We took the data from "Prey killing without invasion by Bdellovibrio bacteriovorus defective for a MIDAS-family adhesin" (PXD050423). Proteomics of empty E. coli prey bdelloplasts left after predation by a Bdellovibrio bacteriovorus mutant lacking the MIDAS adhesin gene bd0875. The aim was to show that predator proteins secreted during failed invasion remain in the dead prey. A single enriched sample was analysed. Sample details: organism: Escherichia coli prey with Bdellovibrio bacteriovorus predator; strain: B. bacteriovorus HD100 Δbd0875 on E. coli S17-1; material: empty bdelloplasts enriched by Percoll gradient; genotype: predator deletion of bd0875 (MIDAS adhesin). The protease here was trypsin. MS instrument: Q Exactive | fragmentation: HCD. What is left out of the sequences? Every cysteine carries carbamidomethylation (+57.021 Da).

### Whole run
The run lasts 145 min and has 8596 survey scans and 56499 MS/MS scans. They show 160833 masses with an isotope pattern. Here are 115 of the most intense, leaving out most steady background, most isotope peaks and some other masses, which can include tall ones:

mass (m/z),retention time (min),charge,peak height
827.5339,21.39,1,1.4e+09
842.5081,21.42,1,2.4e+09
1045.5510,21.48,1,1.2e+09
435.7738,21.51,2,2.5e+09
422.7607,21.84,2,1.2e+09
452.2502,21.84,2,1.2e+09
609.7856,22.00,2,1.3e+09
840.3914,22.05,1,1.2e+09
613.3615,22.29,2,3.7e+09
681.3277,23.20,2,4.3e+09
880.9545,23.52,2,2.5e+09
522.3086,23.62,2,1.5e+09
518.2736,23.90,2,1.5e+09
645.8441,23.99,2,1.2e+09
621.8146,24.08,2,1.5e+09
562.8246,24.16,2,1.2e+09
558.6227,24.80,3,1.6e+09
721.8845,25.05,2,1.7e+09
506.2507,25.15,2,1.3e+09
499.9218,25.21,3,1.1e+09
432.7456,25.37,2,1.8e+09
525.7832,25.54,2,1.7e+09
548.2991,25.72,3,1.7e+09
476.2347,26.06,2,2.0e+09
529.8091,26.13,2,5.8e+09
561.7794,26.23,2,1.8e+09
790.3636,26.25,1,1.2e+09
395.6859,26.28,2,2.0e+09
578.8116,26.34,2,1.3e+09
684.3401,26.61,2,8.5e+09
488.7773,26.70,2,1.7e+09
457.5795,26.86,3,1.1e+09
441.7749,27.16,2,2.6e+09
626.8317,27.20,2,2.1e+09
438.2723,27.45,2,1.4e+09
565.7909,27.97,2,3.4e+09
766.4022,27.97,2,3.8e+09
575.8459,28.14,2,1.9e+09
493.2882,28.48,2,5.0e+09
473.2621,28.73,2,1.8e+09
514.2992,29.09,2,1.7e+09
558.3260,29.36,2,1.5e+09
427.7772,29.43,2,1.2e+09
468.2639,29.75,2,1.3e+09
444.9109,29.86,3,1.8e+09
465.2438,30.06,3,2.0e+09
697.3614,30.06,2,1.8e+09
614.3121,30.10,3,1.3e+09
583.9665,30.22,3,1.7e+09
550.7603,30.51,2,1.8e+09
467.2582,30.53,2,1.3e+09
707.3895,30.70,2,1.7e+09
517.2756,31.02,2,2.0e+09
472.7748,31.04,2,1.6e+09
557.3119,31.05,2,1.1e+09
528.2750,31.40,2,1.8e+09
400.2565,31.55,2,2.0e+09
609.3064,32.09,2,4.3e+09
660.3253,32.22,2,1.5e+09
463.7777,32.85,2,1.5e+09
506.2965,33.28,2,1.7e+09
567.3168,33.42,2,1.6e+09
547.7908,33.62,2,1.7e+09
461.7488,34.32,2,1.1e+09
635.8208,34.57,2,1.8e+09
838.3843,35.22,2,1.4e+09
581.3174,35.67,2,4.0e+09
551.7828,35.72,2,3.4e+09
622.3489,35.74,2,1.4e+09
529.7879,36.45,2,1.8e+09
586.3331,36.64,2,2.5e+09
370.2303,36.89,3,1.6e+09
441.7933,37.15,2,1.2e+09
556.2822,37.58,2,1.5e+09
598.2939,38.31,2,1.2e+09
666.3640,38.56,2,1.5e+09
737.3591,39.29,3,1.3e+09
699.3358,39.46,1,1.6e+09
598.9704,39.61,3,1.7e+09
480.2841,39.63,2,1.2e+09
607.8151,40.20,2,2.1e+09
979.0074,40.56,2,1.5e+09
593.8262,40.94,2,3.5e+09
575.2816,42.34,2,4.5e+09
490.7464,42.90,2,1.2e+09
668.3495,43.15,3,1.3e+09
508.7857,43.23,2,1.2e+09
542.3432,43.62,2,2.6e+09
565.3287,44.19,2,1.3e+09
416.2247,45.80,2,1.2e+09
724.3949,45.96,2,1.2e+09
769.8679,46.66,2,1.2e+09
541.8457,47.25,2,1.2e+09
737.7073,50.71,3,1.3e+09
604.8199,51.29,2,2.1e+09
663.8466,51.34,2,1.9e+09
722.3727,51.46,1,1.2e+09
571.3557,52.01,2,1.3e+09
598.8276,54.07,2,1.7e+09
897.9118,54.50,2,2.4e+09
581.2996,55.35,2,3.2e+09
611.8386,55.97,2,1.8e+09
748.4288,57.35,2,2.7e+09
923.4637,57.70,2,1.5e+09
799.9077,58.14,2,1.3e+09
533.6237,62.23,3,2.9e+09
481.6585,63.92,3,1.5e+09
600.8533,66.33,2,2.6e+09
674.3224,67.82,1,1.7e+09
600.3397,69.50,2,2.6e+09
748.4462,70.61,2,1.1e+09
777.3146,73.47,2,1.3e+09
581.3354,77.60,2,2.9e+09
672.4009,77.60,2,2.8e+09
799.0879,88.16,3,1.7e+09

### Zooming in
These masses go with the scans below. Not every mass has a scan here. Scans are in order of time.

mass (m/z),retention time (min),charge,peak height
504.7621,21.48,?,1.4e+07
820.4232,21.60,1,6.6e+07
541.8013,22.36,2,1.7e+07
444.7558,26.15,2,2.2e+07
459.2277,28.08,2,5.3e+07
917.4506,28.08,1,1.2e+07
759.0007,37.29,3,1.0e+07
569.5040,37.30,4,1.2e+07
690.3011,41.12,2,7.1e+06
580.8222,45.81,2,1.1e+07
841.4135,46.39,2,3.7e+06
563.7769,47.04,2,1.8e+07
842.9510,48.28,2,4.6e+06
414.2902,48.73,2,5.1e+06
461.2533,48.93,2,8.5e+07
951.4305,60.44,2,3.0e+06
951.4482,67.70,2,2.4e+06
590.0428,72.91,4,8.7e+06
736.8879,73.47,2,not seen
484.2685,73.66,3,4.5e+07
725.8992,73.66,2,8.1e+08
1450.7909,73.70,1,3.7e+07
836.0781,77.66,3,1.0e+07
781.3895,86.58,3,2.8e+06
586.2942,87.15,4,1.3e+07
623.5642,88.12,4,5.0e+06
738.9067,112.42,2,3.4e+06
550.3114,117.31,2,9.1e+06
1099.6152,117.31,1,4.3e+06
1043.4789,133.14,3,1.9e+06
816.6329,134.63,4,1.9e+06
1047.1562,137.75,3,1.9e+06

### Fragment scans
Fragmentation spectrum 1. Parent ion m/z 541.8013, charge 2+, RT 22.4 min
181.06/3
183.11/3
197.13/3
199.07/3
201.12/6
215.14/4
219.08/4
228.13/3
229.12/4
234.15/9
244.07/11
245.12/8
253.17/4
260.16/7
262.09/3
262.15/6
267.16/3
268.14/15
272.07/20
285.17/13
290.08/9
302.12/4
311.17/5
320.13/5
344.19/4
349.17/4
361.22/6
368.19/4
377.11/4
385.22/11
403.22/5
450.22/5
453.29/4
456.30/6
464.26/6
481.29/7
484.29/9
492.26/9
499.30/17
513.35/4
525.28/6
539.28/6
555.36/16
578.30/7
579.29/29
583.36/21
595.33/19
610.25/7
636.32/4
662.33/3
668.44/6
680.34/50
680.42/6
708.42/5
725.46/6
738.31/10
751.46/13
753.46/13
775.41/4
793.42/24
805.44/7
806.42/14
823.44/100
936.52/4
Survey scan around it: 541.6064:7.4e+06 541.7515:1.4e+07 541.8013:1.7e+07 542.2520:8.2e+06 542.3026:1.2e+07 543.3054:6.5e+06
Fragment assignments: 823.44 b7, 595.33 b5, 268.14 b2-NH3, 806.42 b7-NH3, 285.17 b2, 260.16 y2, 578.30 b5-NH3, 805.44 b7-H2O, 481.29 b4, 539.28 PVNLD internal, 680.42 a6, 464.26 b4-NH3, 311.17 PVN internal, 403.22 b7-H2O++, 708.42 b6, 936.52 b8, 453.29 a4, 267.16 b2-H2O
Proposed peptide: QRPVNLDLQ
Confidence in the match: confident
Other possibilities: none close

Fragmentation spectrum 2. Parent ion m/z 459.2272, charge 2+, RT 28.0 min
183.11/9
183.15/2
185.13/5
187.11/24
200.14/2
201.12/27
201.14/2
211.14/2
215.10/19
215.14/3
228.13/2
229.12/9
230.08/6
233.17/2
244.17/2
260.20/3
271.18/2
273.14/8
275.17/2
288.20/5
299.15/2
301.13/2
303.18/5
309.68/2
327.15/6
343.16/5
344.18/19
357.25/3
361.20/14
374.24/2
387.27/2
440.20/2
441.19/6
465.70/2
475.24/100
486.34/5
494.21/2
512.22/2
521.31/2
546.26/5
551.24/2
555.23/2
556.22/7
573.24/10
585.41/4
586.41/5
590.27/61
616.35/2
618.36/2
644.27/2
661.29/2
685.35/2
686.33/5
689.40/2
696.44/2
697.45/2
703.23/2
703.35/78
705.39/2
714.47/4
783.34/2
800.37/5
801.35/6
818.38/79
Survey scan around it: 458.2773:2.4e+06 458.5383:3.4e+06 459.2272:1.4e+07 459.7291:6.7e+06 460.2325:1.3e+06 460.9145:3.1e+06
Fragment assignments: 475.24 y3, 818.38 y6, 703.35 y5, 590.27 y4, 201.12 DI-CO internal, 187.11 a2, 344.18 y2-NH3, 215.10 b2, 361.20 y2, 573.24 y4-NH3, 229.12 DI internal, 273.14 NW-CO internal, 801.35 y6-NH3, 230.08 DN internal, 343.16 IDN internal, 800.37 y6-H2O, 301.13 NW internal, 685.35 y5-H2O
Proposed peptide: VDIDNWR
Confidence in the match: confident
Other possibilities: none close

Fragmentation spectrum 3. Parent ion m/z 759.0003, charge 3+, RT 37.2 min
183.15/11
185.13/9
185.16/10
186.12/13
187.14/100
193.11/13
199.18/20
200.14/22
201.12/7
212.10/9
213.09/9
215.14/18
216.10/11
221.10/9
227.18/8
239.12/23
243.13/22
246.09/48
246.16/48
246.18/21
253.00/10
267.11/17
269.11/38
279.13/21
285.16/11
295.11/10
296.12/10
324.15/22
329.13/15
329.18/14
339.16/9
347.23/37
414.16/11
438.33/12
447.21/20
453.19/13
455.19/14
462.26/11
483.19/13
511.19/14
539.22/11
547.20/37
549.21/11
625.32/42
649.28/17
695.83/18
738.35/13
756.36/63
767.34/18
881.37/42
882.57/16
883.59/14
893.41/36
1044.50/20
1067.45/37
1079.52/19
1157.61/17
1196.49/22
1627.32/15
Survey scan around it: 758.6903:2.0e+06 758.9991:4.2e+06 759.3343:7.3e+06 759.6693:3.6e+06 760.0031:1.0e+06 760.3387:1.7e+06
Fragment assignments: 756.36 y6, 881.37 b8, 625.32 y5, 547.20 HMYD internal, 1067.45 b9, 347.23 y3, 893.41 y7, 1196.49 b10, 246.18 y2, 447.21 y7++, 1079.52 y8, 767.34 b7, 511.19 MYDT internal, 455.19 WHM internal, 738.35 y6-H2O, 453.19 EWH internal, 483.19 THED internal, 462.26 y4, 285.16 b3
Proposed peptide: LGNTHEDNWEWHMYDTVK
Confidence in the match: confident
Other possibilities: none close

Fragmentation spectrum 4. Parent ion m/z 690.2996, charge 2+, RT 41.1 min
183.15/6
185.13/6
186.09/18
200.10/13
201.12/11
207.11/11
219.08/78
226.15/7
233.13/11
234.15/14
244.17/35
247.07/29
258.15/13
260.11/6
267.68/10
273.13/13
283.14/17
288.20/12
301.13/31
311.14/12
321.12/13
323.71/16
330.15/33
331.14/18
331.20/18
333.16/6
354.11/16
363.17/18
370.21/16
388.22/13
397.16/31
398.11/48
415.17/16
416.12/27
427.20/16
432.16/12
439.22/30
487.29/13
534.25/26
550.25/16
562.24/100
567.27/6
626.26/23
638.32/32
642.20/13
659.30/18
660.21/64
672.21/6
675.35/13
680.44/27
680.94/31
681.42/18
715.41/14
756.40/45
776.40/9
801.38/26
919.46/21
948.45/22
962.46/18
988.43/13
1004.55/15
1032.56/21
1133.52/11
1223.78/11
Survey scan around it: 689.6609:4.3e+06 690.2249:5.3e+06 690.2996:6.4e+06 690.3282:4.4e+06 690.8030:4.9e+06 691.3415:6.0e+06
Fragment assignments: 219.08 a2, 638.32 y5, 439.22 y3, 247.07 b2, 801.38 y6, 948.45 y7, 363.17 YAQ internal, 550.25 y4-NH3, 258.15 y2-H2O, 432.16 b4, 1133.52 y9, 333.16 GQF internal, 567.27 y4
Proposed peptide: DMGQFYAQYEK
Confidence in the match: confident
Other possibilities: none close

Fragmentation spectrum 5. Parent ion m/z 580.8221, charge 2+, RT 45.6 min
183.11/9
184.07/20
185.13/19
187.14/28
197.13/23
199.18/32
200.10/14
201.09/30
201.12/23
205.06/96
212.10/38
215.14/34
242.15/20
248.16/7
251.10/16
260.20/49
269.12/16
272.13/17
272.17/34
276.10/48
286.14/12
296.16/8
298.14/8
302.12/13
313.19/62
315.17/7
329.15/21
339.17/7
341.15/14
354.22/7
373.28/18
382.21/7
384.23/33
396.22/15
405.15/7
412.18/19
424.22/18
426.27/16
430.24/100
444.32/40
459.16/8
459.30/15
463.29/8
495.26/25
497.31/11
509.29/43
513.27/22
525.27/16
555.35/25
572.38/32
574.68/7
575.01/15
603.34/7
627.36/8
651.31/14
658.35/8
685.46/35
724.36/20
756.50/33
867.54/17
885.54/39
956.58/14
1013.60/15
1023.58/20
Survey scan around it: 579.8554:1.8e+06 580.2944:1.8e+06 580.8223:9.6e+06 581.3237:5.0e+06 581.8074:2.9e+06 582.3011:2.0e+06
Fragment assignments: 205.06 b2, 313.19 AIQ internal, 260.20 y2, 276.10 b3, 444.32 y4, 885.54 y8, 212.10 b3-CH4SO, 685.46 y6, 756.50 y7, 384.23 AIQA internal, 572.38 y5, 555.35 y5-NH3, 329.15 GAEA internal, 724.36 b8-CH4SO, 412.18 b5-CH4SO, 373.28 y3, 867.54 y8-H2O, 272.13 AEA internal, 426.27 IQAL internal, 525.27 b6-CH4SO, 1013.60 y10, 956.58 y9, 341.15 b4-CH4SO, 405.15 b4
Proposed peptide: M[+15.9949]GAEAIQALLK
Confidence in the match: confident
Other possibilities: none close

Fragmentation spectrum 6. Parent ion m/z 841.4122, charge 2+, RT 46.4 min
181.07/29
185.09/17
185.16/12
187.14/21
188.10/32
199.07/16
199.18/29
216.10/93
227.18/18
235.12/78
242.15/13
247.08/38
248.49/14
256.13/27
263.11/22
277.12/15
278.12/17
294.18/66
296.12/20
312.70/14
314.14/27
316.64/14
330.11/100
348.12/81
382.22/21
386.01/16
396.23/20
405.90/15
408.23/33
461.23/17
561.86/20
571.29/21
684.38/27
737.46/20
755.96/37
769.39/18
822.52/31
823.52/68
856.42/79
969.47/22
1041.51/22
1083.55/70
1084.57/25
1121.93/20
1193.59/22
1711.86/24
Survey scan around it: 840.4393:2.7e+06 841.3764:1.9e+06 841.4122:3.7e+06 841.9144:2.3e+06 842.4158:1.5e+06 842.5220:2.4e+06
Fragment assignments: 216.10 b2, 856.42 y7, 1083.55 y10, 294.18 y2, 408.23 y3, 188.10 a2, 256.13 PAS internal, 684.38 y5, 1193.59 y11-H2O, 571.29 y4, 296.12 b3-NH3, 199.07 b2-NH3
Proposed peptide: NTPASQGGIGDLYNFK
Confidence in the match: fairly confident
Other possibilities: none close

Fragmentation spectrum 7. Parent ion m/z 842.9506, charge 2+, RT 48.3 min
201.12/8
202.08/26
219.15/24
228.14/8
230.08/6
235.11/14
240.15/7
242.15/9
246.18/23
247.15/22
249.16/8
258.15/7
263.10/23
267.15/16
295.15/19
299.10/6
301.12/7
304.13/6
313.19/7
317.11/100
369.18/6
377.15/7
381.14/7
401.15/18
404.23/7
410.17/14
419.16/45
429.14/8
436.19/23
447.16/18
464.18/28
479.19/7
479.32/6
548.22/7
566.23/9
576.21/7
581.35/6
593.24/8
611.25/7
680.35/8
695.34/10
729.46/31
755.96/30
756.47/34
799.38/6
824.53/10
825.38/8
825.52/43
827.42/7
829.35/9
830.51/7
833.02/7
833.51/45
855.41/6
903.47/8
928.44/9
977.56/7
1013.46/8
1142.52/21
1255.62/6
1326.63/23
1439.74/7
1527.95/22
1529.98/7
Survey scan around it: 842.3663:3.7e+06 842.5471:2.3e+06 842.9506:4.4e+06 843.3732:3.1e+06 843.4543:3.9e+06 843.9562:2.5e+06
Fragment assignments: 729.46 y7, 1326.63 b13, 246.18 y2, 242.15 b3, 1013.46 b10, 313.19 b4, 977.56 y9, 1439.74 b14, 830.51 y8, 855.41 b8
Proposed peptide: AIGAEEHFTGVVDLVK
Confidence in the match: leaning
Other possibilities: none close

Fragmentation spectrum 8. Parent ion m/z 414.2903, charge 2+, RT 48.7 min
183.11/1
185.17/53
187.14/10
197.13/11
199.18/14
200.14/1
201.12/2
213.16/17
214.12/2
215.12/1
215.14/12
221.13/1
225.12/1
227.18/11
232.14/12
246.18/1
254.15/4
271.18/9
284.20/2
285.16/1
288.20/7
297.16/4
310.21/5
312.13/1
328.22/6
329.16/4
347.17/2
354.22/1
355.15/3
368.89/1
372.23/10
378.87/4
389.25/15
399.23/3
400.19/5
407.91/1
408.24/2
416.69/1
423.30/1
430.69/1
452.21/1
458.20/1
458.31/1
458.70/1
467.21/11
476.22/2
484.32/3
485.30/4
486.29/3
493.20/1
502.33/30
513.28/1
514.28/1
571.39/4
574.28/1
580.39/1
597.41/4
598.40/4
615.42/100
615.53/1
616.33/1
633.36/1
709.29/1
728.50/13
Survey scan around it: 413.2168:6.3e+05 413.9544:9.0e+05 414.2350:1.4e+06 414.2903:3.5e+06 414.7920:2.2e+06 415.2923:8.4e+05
Fragment assignments: 615.42 y5, 185.17 a2, 502.33 y4, 213.16 b2, 389.25 y3, 199.18 IL-CO internal, 728.50 y6, 215.14 LT internal, 227.18 IL internal, 197.13 LT-H2O internal, 372.23 y3-NH3, 187.14 LT-CO internal, 271.18 y2-NH3, 288.20 y2, 328.22 LLT internal, 310.21 LLT-H2O internal, 598.40 y5-NH3, 597.41 y5-H2O, 484.32 y4-H2O
Proposed peptide: VILLTLR
Confidence in the match: confident
Other possibilities: none close

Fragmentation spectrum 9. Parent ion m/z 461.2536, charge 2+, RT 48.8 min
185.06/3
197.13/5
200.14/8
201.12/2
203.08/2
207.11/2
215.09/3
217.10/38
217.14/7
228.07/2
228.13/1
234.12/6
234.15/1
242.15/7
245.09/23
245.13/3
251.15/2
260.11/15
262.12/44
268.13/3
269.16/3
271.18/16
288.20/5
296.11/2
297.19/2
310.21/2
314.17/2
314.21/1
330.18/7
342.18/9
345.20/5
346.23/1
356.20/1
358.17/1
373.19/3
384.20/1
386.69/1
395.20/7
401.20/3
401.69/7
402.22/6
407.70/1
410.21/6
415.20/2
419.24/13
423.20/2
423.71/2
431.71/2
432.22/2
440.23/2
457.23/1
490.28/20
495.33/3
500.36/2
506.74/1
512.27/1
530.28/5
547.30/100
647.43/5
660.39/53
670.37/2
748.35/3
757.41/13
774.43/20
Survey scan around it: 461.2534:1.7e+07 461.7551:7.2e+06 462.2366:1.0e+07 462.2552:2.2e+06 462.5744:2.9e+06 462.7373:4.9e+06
Fragment assignments: 547.30 y5, 660.39 y6, 262.12 b2, 245.09 b2-NH3, 490.28 y4, 774.43 y7, 271.18 y2-NH3, 260.11 GAM internal, 419.24 y3, 757.41 y7-NH3, 200.14 NI-CO internal, 217.14 MI-CO internal, 242.15 IGA internal, 402.22 y3-NH3, 234.12 a2, 530.28 y5-NH3, 288.20 y2, 373.19 IGAM internal, 245.13 MI internal, 203.08 AM internal, 415.20 b4-NH3, 432.22 b4, 358.17 b3-NH3, 228.13 NI internal
Proposed peptide: FNIGAMIR
Confidence in the match: confident
Other possibilities: none close

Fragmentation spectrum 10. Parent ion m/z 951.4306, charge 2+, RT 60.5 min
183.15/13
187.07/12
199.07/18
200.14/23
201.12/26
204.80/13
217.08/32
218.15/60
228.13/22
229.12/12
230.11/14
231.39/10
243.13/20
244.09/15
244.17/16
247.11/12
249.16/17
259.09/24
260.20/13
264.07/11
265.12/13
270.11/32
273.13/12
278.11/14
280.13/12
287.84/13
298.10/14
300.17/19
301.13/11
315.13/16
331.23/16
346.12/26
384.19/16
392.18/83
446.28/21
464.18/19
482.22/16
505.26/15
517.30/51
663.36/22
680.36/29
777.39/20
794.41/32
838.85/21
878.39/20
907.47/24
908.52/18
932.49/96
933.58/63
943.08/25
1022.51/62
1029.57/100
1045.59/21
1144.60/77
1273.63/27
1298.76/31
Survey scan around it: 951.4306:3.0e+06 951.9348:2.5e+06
Fragment assignments: 1022.51 y9, 218.15 y2, 517.30 y5, 270.11 b3-H2O, 794.41 y7, 680.36 y6, 201.12 y2-NH3, 346.12 SEE internal, 907.47 y8, 200.14 y2-H2O, 464.18 NYGE internal, 331.23 y3
Proposed peptide: ASEEYNWDLNYGEIAK
Confidence in the match: fairly confident
Other possibilities: none close

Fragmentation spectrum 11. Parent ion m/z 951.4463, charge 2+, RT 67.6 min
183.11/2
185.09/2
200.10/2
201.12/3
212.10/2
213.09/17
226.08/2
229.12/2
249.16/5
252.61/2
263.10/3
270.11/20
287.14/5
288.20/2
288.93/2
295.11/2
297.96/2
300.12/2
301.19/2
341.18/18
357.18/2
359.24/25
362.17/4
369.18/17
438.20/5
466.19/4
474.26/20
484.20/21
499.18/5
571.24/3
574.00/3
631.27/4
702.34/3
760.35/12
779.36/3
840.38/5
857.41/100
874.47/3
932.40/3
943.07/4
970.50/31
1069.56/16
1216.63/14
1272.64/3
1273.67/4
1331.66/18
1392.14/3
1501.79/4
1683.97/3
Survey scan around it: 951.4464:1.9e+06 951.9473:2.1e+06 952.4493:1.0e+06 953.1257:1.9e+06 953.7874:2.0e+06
Fragment assignments: 857.41 y8, 970.50 y9, 359.24 y3, 484.20 PDGVD internal, 474.26 y4, 270.11 PDG internal, 1331.66 y12, 213.09 DP internal, 369.18 PDGV internal, 1069.56 y10, 1216.63 y11, 760.35 y7, 840.38 y8-NH3, 499.18 PGNDD internal, 362.17 VDF internal, 631.27 PDGVDF internal, 263.10 DF internal, 932.40 b9, 571.24 b6, 300.12 b3, 288.20 y2, 185.09 DP-CO internal
Proposed peptide: SDPDGVDFVIPGNDDAIR
Confidence in the match: confident
Other possibilities: none close

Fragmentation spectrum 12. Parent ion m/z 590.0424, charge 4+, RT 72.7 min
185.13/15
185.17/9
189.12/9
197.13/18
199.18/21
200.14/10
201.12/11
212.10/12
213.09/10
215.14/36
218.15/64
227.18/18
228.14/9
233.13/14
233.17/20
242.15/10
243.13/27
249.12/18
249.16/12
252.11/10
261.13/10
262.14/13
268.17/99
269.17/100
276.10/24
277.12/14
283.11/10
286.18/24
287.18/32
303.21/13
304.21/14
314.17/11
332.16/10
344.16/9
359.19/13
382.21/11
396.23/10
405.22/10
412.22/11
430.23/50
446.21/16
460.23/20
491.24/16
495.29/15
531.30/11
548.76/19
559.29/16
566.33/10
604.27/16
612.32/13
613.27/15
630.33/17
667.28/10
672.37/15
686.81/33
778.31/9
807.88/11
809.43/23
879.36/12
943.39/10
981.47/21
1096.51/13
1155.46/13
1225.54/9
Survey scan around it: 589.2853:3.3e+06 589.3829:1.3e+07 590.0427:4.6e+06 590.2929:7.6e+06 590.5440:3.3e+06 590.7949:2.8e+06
Fragment assignments: 218.15 y2, 430.23 y4, 686.81 y12++, 276.10 GAM[+15.9949] internal, 809.43 y7, 981.47 y9, 548.76 y10++, 630.33 b7, 491.24 y9++, 559.29 b6, 604.27 y11-H2O++, 446.21 b5, 613.27 y11++, 672.37 y6, 1096.51 y10, 612.32 b7-H2O, 314.17 AIE internal, 531.30 a6, 807.88 y14++, 201.12 y2-NH3, 412.22 y4-H2O, 382.21 b5-CH4SO, 405.22 y7++, 242.15 LGA internal, 332.16 AM[+15.9949]I internal, 566.33 b7-CH4SO, 200.14 a3, 228.14 b3, 1225.54 y11
Proposed peptide: GLGAM[+15.9949]IAIELFEDGDHNKPDAK
Confidence in the match: confident
Other possibilities: none close

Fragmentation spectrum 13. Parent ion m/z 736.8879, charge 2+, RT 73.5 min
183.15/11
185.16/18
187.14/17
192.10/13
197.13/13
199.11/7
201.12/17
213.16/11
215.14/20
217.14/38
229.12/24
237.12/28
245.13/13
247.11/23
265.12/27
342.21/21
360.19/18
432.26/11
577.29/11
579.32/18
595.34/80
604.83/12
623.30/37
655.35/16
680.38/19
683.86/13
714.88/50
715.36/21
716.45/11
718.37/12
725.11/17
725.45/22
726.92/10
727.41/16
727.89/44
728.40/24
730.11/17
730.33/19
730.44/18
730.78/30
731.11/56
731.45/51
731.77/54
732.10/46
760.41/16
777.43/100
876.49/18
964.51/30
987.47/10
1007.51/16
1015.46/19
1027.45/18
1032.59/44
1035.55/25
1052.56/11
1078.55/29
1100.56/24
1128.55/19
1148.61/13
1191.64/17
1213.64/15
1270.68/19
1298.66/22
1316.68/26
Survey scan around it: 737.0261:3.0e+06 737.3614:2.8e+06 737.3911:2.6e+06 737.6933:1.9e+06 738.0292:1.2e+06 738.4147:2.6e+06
Fragment assignments: none made
Proposed peptide: no peptide assigned

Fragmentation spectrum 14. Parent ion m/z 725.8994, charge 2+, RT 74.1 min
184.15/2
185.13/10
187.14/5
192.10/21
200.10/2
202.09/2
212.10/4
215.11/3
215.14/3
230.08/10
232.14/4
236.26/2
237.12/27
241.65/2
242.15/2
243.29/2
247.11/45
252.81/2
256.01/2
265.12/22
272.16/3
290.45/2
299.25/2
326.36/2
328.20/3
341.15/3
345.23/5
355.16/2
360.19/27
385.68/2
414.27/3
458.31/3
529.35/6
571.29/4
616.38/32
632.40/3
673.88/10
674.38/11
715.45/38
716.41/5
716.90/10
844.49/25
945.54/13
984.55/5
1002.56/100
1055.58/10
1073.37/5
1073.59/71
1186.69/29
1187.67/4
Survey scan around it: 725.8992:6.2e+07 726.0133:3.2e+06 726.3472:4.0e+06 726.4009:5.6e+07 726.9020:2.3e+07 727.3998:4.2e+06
Fragment assignments: 1002.56 y10, 1073.59 y11, 247.11 b2-H2O, 715.45 y7, 616.38 y6, 1186.69 y12, 360.19 b3-H2O, 237.12 a2, 844.49 y8, 265.12 b2, 945.54 y9, 185.13 LA internal, 1055.58 y11-H2O, 529.35 y5, 984.55 y10-H2O, 187.14 TL-CO internal, 345.23 y3, 232.14 y2, 272.16 SAL internal, 215.14 TL internal, 215.11 y2-NH3, 458.31 y4, 328.20 y3-NH3, 242.15 LAG internal
Proposed peptide: YTLAGTEVSALLGR
Confidence in the match: confident
Other possibilities: none close

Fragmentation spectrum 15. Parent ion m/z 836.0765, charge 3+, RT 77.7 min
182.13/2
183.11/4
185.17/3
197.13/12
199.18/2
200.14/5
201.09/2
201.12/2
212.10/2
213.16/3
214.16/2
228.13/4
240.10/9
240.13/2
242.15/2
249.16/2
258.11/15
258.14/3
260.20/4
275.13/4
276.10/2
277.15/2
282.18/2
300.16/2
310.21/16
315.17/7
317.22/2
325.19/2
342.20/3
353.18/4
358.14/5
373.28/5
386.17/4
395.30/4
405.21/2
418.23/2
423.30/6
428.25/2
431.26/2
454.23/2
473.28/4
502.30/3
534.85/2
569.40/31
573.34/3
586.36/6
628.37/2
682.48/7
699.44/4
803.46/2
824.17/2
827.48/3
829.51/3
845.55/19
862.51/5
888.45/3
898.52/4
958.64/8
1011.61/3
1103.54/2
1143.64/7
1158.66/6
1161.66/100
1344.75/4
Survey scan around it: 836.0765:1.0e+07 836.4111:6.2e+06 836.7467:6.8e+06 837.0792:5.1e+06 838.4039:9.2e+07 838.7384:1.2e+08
Fragment assignments: 1158.66 y10, 358.14 b3-NH3, 200.14 a2, 228.13 b2, 1344.75 y11, 898.52 y8, 1011.61 y9, 258.14 y2-H2O, 628.37 y6
Proposed peptide: QVM[+15.9949]QSWADAEWFLNRPALAEK
Confidence in the match: fairly confident
Other possibilities: none close

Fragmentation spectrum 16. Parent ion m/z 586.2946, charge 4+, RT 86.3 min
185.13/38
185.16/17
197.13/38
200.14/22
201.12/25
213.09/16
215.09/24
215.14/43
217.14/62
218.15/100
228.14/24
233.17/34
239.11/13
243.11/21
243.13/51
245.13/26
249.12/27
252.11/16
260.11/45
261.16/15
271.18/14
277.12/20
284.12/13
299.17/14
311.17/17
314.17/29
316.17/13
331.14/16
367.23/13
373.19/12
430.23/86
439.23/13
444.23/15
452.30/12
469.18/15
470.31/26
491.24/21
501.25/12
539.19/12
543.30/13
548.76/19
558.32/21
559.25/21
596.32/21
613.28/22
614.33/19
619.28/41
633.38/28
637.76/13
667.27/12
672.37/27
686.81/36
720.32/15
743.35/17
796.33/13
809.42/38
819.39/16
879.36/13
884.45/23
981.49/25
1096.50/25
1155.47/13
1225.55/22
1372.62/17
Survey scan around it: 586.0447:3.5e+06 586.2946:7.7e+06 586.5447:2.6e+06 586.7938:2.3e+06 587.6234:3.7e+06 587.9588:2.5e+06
Fragment assignments: 218.15 y2, 430.23 y4, 260.11 GAM internal, 809.42 y7, 686.81 y12++, 314.17 AIE internal, 672.37 y6, 981.49 y9, 1096.50 y10, 201.12 y2-NH3, 228.14 b3, 613.28 y11++, 200.14 a3, 1225.55 y11, 596.32 b7-H2O, 491.24 y9++, 558.32 y5, 614.33 b7, 548.76 y10++, 1372.62 y12, 743.35 y13++, 299.17 b4, 271.18 a4, 316.17 AMI internal, 543.30 b6, 284.12 PDA internal, 373.19 LGAM internal
Proposed peptide: GLGAMIAIELFEDGDHNKPDAK as its M+1 isotope
Confidence in the match: confident
Other possibilities: none close

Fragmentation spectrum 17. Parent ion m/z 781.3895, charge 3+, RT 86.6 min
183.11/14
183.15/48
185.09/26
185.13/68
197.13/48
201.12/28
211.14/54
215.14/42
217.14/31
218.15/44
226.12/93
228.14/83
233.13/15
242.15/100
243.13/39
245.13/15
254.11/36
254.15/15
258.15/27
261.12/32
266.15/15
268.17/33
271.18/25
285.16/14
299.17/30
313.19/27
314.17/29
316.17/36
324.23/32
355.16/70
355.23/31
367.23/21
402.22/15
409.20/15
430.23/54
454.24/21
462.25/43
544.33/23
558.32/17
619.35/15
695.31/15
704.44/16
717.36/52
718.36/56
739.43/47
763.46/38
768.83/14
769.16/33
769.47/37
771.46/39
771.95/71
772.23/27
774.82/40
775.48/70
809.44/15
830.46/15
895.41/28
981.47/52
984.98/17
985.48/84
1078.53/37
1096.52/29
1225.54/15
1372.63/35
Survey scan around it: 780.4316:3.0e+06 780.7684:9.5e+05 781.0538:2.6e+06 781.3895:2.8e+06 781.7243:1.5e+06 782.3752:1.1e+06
Fragment assignments: 228.14 b3, 430.23 y4, 981.47 y9, 218.15 y2, 1372.63 y12, 299.17 b4, 1096.52 y10, 201.12 y2-NH3, 271.18 a4, 558.32 y5, 809.44 y7, 1225.54 y11
Proposed peptide: GLGAMIAIELFEDGDHNKPDAK as its M+1 isotope
Confidence in the match: fairly confident
Other possibilities: none close

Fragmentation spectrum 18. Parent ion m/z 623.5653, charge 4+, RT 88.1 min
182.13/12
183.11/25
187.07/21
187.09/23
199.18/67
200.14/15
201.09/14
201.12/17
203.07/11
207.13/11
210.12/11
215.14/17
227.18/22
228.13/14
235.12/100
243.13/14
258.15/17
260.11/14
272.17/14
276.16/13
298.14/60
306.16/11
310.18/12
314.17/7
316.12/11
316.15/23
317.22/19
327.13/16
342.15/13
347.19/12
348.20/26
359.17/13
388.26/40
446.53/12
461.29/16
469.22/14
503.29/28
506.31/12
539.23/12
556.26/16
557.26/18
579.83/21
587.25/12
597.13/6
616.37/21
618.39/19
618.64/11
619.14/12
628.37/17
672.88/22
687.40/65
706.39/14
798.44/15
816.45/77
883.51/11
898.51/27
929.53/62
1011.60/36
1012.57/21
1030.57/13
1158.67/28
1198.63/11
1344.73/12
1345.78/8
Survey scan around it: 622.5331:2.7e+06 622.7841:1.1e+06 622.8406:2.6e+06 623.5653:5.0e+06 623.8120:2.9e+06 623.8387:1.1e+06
Fragment assignments: 1011.60 y9, 1158.67 y10, 898.51 y8, 672.88 y11++, 579.83 y10++, 557.26 b5-H2O iso1, 628.37 y6, 258.15 y2-H2O, 556.26 b5-H2O, 200.14 a2, 469.22 b4-H2O, 228.13 b2, 342.15 b3-NH3, 359.17 b3, 276.16 y2, 1344.73 y11, 347.19 y3, 506.31 y9++, 316.12 DAE internal, 210.12 b2-H2O, 314.17 LAE internal
Proposed peptide: QVMQSWADAEWFLNRPALAEK as its M+1 isotope
Confidence in the match: fairly confident
Other possibilities: none close

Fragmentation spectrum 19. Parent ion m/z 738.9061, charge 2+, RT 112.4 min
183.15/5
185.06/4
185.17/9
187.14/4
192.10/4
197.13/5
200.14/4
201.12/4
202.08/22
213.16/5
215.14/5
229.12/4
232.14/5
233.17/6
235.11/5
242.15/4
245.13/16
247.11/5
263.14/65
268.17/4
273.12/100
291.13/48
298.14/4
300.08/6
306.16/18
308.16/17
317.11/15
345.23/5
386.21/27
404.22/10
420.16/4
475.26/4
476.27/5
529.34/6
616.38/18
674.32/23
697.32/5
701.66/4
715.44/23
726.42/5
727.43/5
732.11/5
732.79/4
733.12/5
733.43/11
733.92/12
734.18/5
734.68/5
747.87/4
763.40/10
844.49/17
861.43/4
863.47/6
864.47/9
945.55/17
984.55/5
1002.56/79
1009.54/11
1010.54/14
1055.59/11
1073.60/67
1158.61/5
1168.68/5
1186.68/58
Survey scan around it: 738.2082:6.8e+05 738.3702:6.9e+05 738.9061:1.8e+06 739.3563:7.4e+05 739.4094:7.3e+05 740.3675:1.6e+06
Compared with scan 14, this peptide measures about 26.01 Da heavier. Shared peaks include that scan's y3, y5, y6, y7, y8, y10, y11 and y12. Shifted by that mass: scan 14's b2 to 291.13.
Fragment assignments: 273.12 b2-H2O, 1002.56 y10, 1073.60 y11, 263.14 a2, 1186.68 y12, 291.13 b2, 386.21 b3-H2O, 715.44 y7, 616.38 y6, 844.49 y8, 1055.59 y11-H2O, 404.22 b3, 529.34 y5, 984.55 y10-H2O, 345.23 y3, 197.13 TL-H2O internal, 1168.68 y12-H2O, 232.14 y2, 215.14 TL internal, 242.15 LAG internal, 201.12 EV-CO internal, 229.12 EV internal, 187.14 TL-CO internal, 475.26 b4
Proposed peptide: [+26.0157]-YTLAGTEVSALLGR
Confidence in the match: leaning
Other possibilities: none close

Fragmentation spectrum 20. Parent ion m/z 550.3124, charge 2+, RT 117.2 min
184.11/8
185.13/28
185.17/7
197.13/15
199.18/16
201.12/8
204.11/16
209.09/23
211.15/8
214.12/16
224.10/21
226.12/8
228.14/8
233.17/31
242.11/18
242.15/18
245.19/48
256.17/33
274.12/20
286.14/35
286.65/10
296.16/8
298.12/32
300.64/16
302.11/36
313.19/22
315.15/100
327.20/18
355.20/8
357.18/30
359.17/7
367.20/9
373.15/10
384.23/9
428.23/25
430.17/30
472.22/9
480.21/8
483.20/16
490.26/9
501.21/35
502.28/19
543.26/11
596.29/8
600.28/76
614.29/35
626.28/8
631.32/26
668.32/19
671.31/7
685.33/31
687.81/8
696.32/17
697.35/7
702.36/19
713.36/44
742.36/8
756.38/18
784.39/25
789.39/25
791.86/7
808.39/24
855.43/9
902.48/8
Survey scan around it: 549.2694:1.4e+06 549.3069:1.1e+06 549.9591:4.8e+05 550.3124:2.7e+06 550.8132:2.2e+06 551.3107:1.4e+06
Fragment assignments: 600.28 b5, 245.19 y2, 713.36 b6, 286.14 b3, 501.21 ADWQ internal, 256.17 IAA internal, 430.17 DWQ internal, 428.23 WQI internal, 784.39 b7, 313.19 QIA internal, 696.32 b6-NH3, 543.26 DWQI internal, 373.15 ADW internal, 472.22 b4, 384.23 QIAA internal, 855.43 b8
Proposed peptide: VADWQIAAIL
Confidence in the match: confident
Other possibilities: none close

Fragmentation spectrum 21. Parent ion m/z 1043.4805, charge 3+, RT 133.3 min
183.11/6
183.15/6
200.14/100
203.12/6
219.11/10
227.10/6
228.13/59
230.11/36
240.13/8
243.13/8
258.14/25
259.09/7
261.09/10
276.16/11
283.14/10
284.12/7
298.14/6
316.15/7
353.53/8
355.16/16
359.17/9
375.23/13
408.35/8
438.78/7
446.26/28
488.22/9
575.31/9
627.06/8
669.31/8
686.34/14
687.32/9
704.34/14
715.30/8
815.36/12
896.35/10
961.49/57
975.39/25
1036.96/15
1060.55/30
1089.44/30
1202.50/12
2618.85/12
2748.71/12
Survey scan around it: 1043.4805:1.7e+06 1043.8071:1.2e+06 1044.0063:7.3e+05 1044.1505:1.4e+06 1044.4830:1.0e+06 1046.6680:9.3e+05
Fragment assignments: none made
Proposed peptide: unknown

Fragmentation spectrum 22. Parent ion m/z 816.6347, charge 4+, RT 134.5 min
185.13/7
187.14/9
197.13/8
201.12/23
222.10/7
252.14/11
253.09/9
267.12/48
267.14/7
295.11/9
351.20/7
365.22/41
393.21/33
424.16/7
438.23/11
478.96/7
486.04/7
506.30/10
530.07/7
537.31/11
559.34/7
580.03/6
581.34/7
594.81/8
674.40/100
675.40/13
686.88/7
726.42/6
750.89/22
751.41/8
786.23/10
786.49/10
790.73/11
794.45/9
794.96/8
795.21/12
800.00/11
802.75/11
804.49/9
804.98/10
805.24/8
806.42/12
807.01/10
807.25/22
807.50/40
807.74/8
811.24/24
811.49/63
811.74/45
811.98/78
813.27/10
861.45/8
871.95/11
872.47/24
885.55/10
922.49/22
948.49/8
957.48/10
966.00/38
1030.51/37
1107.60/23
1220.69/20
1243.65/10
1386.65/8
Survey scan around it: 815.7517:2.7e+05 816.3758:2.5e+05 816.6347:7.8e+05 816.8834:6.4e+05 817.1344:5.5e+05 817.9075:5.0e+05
Fragment assignments: 674.40 y6, 267.12 a2, 966.00 y17++, 1030.51 y18++, 750.89 y13++, 922.49 y16++, 806.42 y14-H2O++, 871.95 y15++, 957.48 y17-NH3++, 295.11 b2, 594.81 y10++, 424.16 b3, 686.88 y12++
Proposed peptide: MYEFSDMAEVESTLEQLANREDGPFVVR as its M+1 isotope
Confidence in the match: fairly confident
Other possibilities: none close

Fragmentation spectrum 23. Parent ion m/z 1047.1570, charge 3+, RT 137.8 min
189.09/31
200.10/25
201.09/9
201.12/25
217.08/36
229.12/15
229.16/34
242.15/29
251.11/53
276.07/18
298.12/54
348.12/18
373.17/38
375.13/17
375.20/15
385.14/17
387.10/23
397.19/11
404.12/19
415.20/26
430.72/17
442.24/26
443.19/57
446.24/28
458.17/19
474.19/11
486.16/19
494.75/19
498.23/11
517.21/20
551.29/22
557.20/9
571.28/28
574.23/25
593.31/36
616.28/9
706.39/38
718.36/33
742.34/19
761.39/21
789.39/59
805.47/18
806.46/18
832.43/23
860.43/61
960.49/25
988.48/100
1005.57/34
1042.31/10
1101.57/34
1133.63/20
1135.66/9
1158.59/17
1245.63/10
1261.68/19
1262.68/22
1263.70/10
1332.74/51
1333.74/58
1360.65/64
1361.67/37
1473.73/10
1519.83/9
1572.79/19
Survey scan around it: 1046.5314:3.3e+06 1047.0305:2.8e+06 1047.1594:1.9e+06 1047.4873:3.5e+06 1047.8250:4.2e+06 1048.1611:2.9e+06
Fragment assignments: 988.48 b9, 1360.65 b13, 860.43 b8, 789.39 b7, 251.11 y2, 373.17 LGSD internal, 1101.57 b10, 718.36 b6, 571.28 b5, 442.24 b4, 960.49 a9, 832.43 a8, 551.29 b10++, 517.21 LQCD internal, 1572.79 b15, 494.75 b9++, 404.12 QCD internal, 348.12 y3-H2O, 1158.59 b11, 430.72 b8++, 375.13 CDV internal, 1245.63 b12, 1473.73 b14
Proposed peptide: GRVEEFAAQLGSDIVLQCDVAEDASIDTM
Confidence in the match: fairly confident
Other possibilities: none close

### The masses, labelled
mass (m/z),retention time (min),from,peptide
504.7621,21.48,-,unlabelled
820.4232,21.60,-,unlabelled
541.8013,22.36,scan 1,QRPVNLDLQ
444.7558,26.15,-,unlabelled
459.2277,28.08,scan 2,VDIDNWR
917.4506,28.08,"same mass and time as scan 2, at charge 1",VDIDNWR
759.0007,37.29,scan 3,LGNTHEDNWEWHMYDTVK
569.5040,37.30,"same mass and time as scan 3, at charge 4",LGNTHEDNWEWHMYDTVK
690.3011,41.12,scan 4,DMGQFYAQYEK
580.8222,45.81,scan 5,M[+15.9949]GAEAIQALLK
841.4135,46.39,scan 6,NTPASQGGIGDLYNFK
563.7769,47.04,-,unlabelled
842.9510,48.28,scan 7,AIGAEEHFTGVVDLVK (uncertain)
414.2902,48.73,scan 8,VILLTLR
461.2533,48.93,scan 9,FNIGAMIR
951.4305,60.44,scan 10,ASEEYNWDLNYGEIAK
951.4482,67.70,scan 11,SDPDGVDFVIPGNDDAIR
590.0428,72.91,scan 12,GLGAM[+15.9949]IAIELFEDGDHNKPDAK
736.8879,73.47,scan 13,unlabelled
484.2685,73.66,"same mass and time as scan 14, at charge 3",YTLAGTEVSALLGR
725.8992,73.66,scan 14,YTLAGTEVSALLGR
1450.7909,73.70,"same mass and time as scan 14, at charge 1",YTLAGTEVSALLGR
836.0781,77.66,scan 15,QVM[+15.9949]QSWADAEWFLNRPALAEK
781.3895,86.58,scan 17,GLGAMIAIELFEDGDHNKPDAK as its M+1 isotope
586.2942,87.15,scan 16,GLGAMIAIELFEDGDHNKPDAK as its M+1 isotope
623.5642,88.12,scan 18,QVMQSWADAEWFLNRPALAEK as its M+1 isotope
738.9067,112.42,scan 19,[+26.0157]-YTLAGTEVSALLGR (uncertain)
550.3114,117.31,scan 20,VADWQIAAIL
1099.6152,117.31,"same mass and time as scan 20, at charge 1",VADWQIAAIL
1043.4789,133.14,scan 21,unlabelled
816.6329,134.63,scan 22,MYEFSDMAEVESTLEQLANREDGPFVVR as its M+1 isotope
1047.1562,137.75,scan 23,GRVEEFAAQLGSDIVLQCDVAEDASIDTM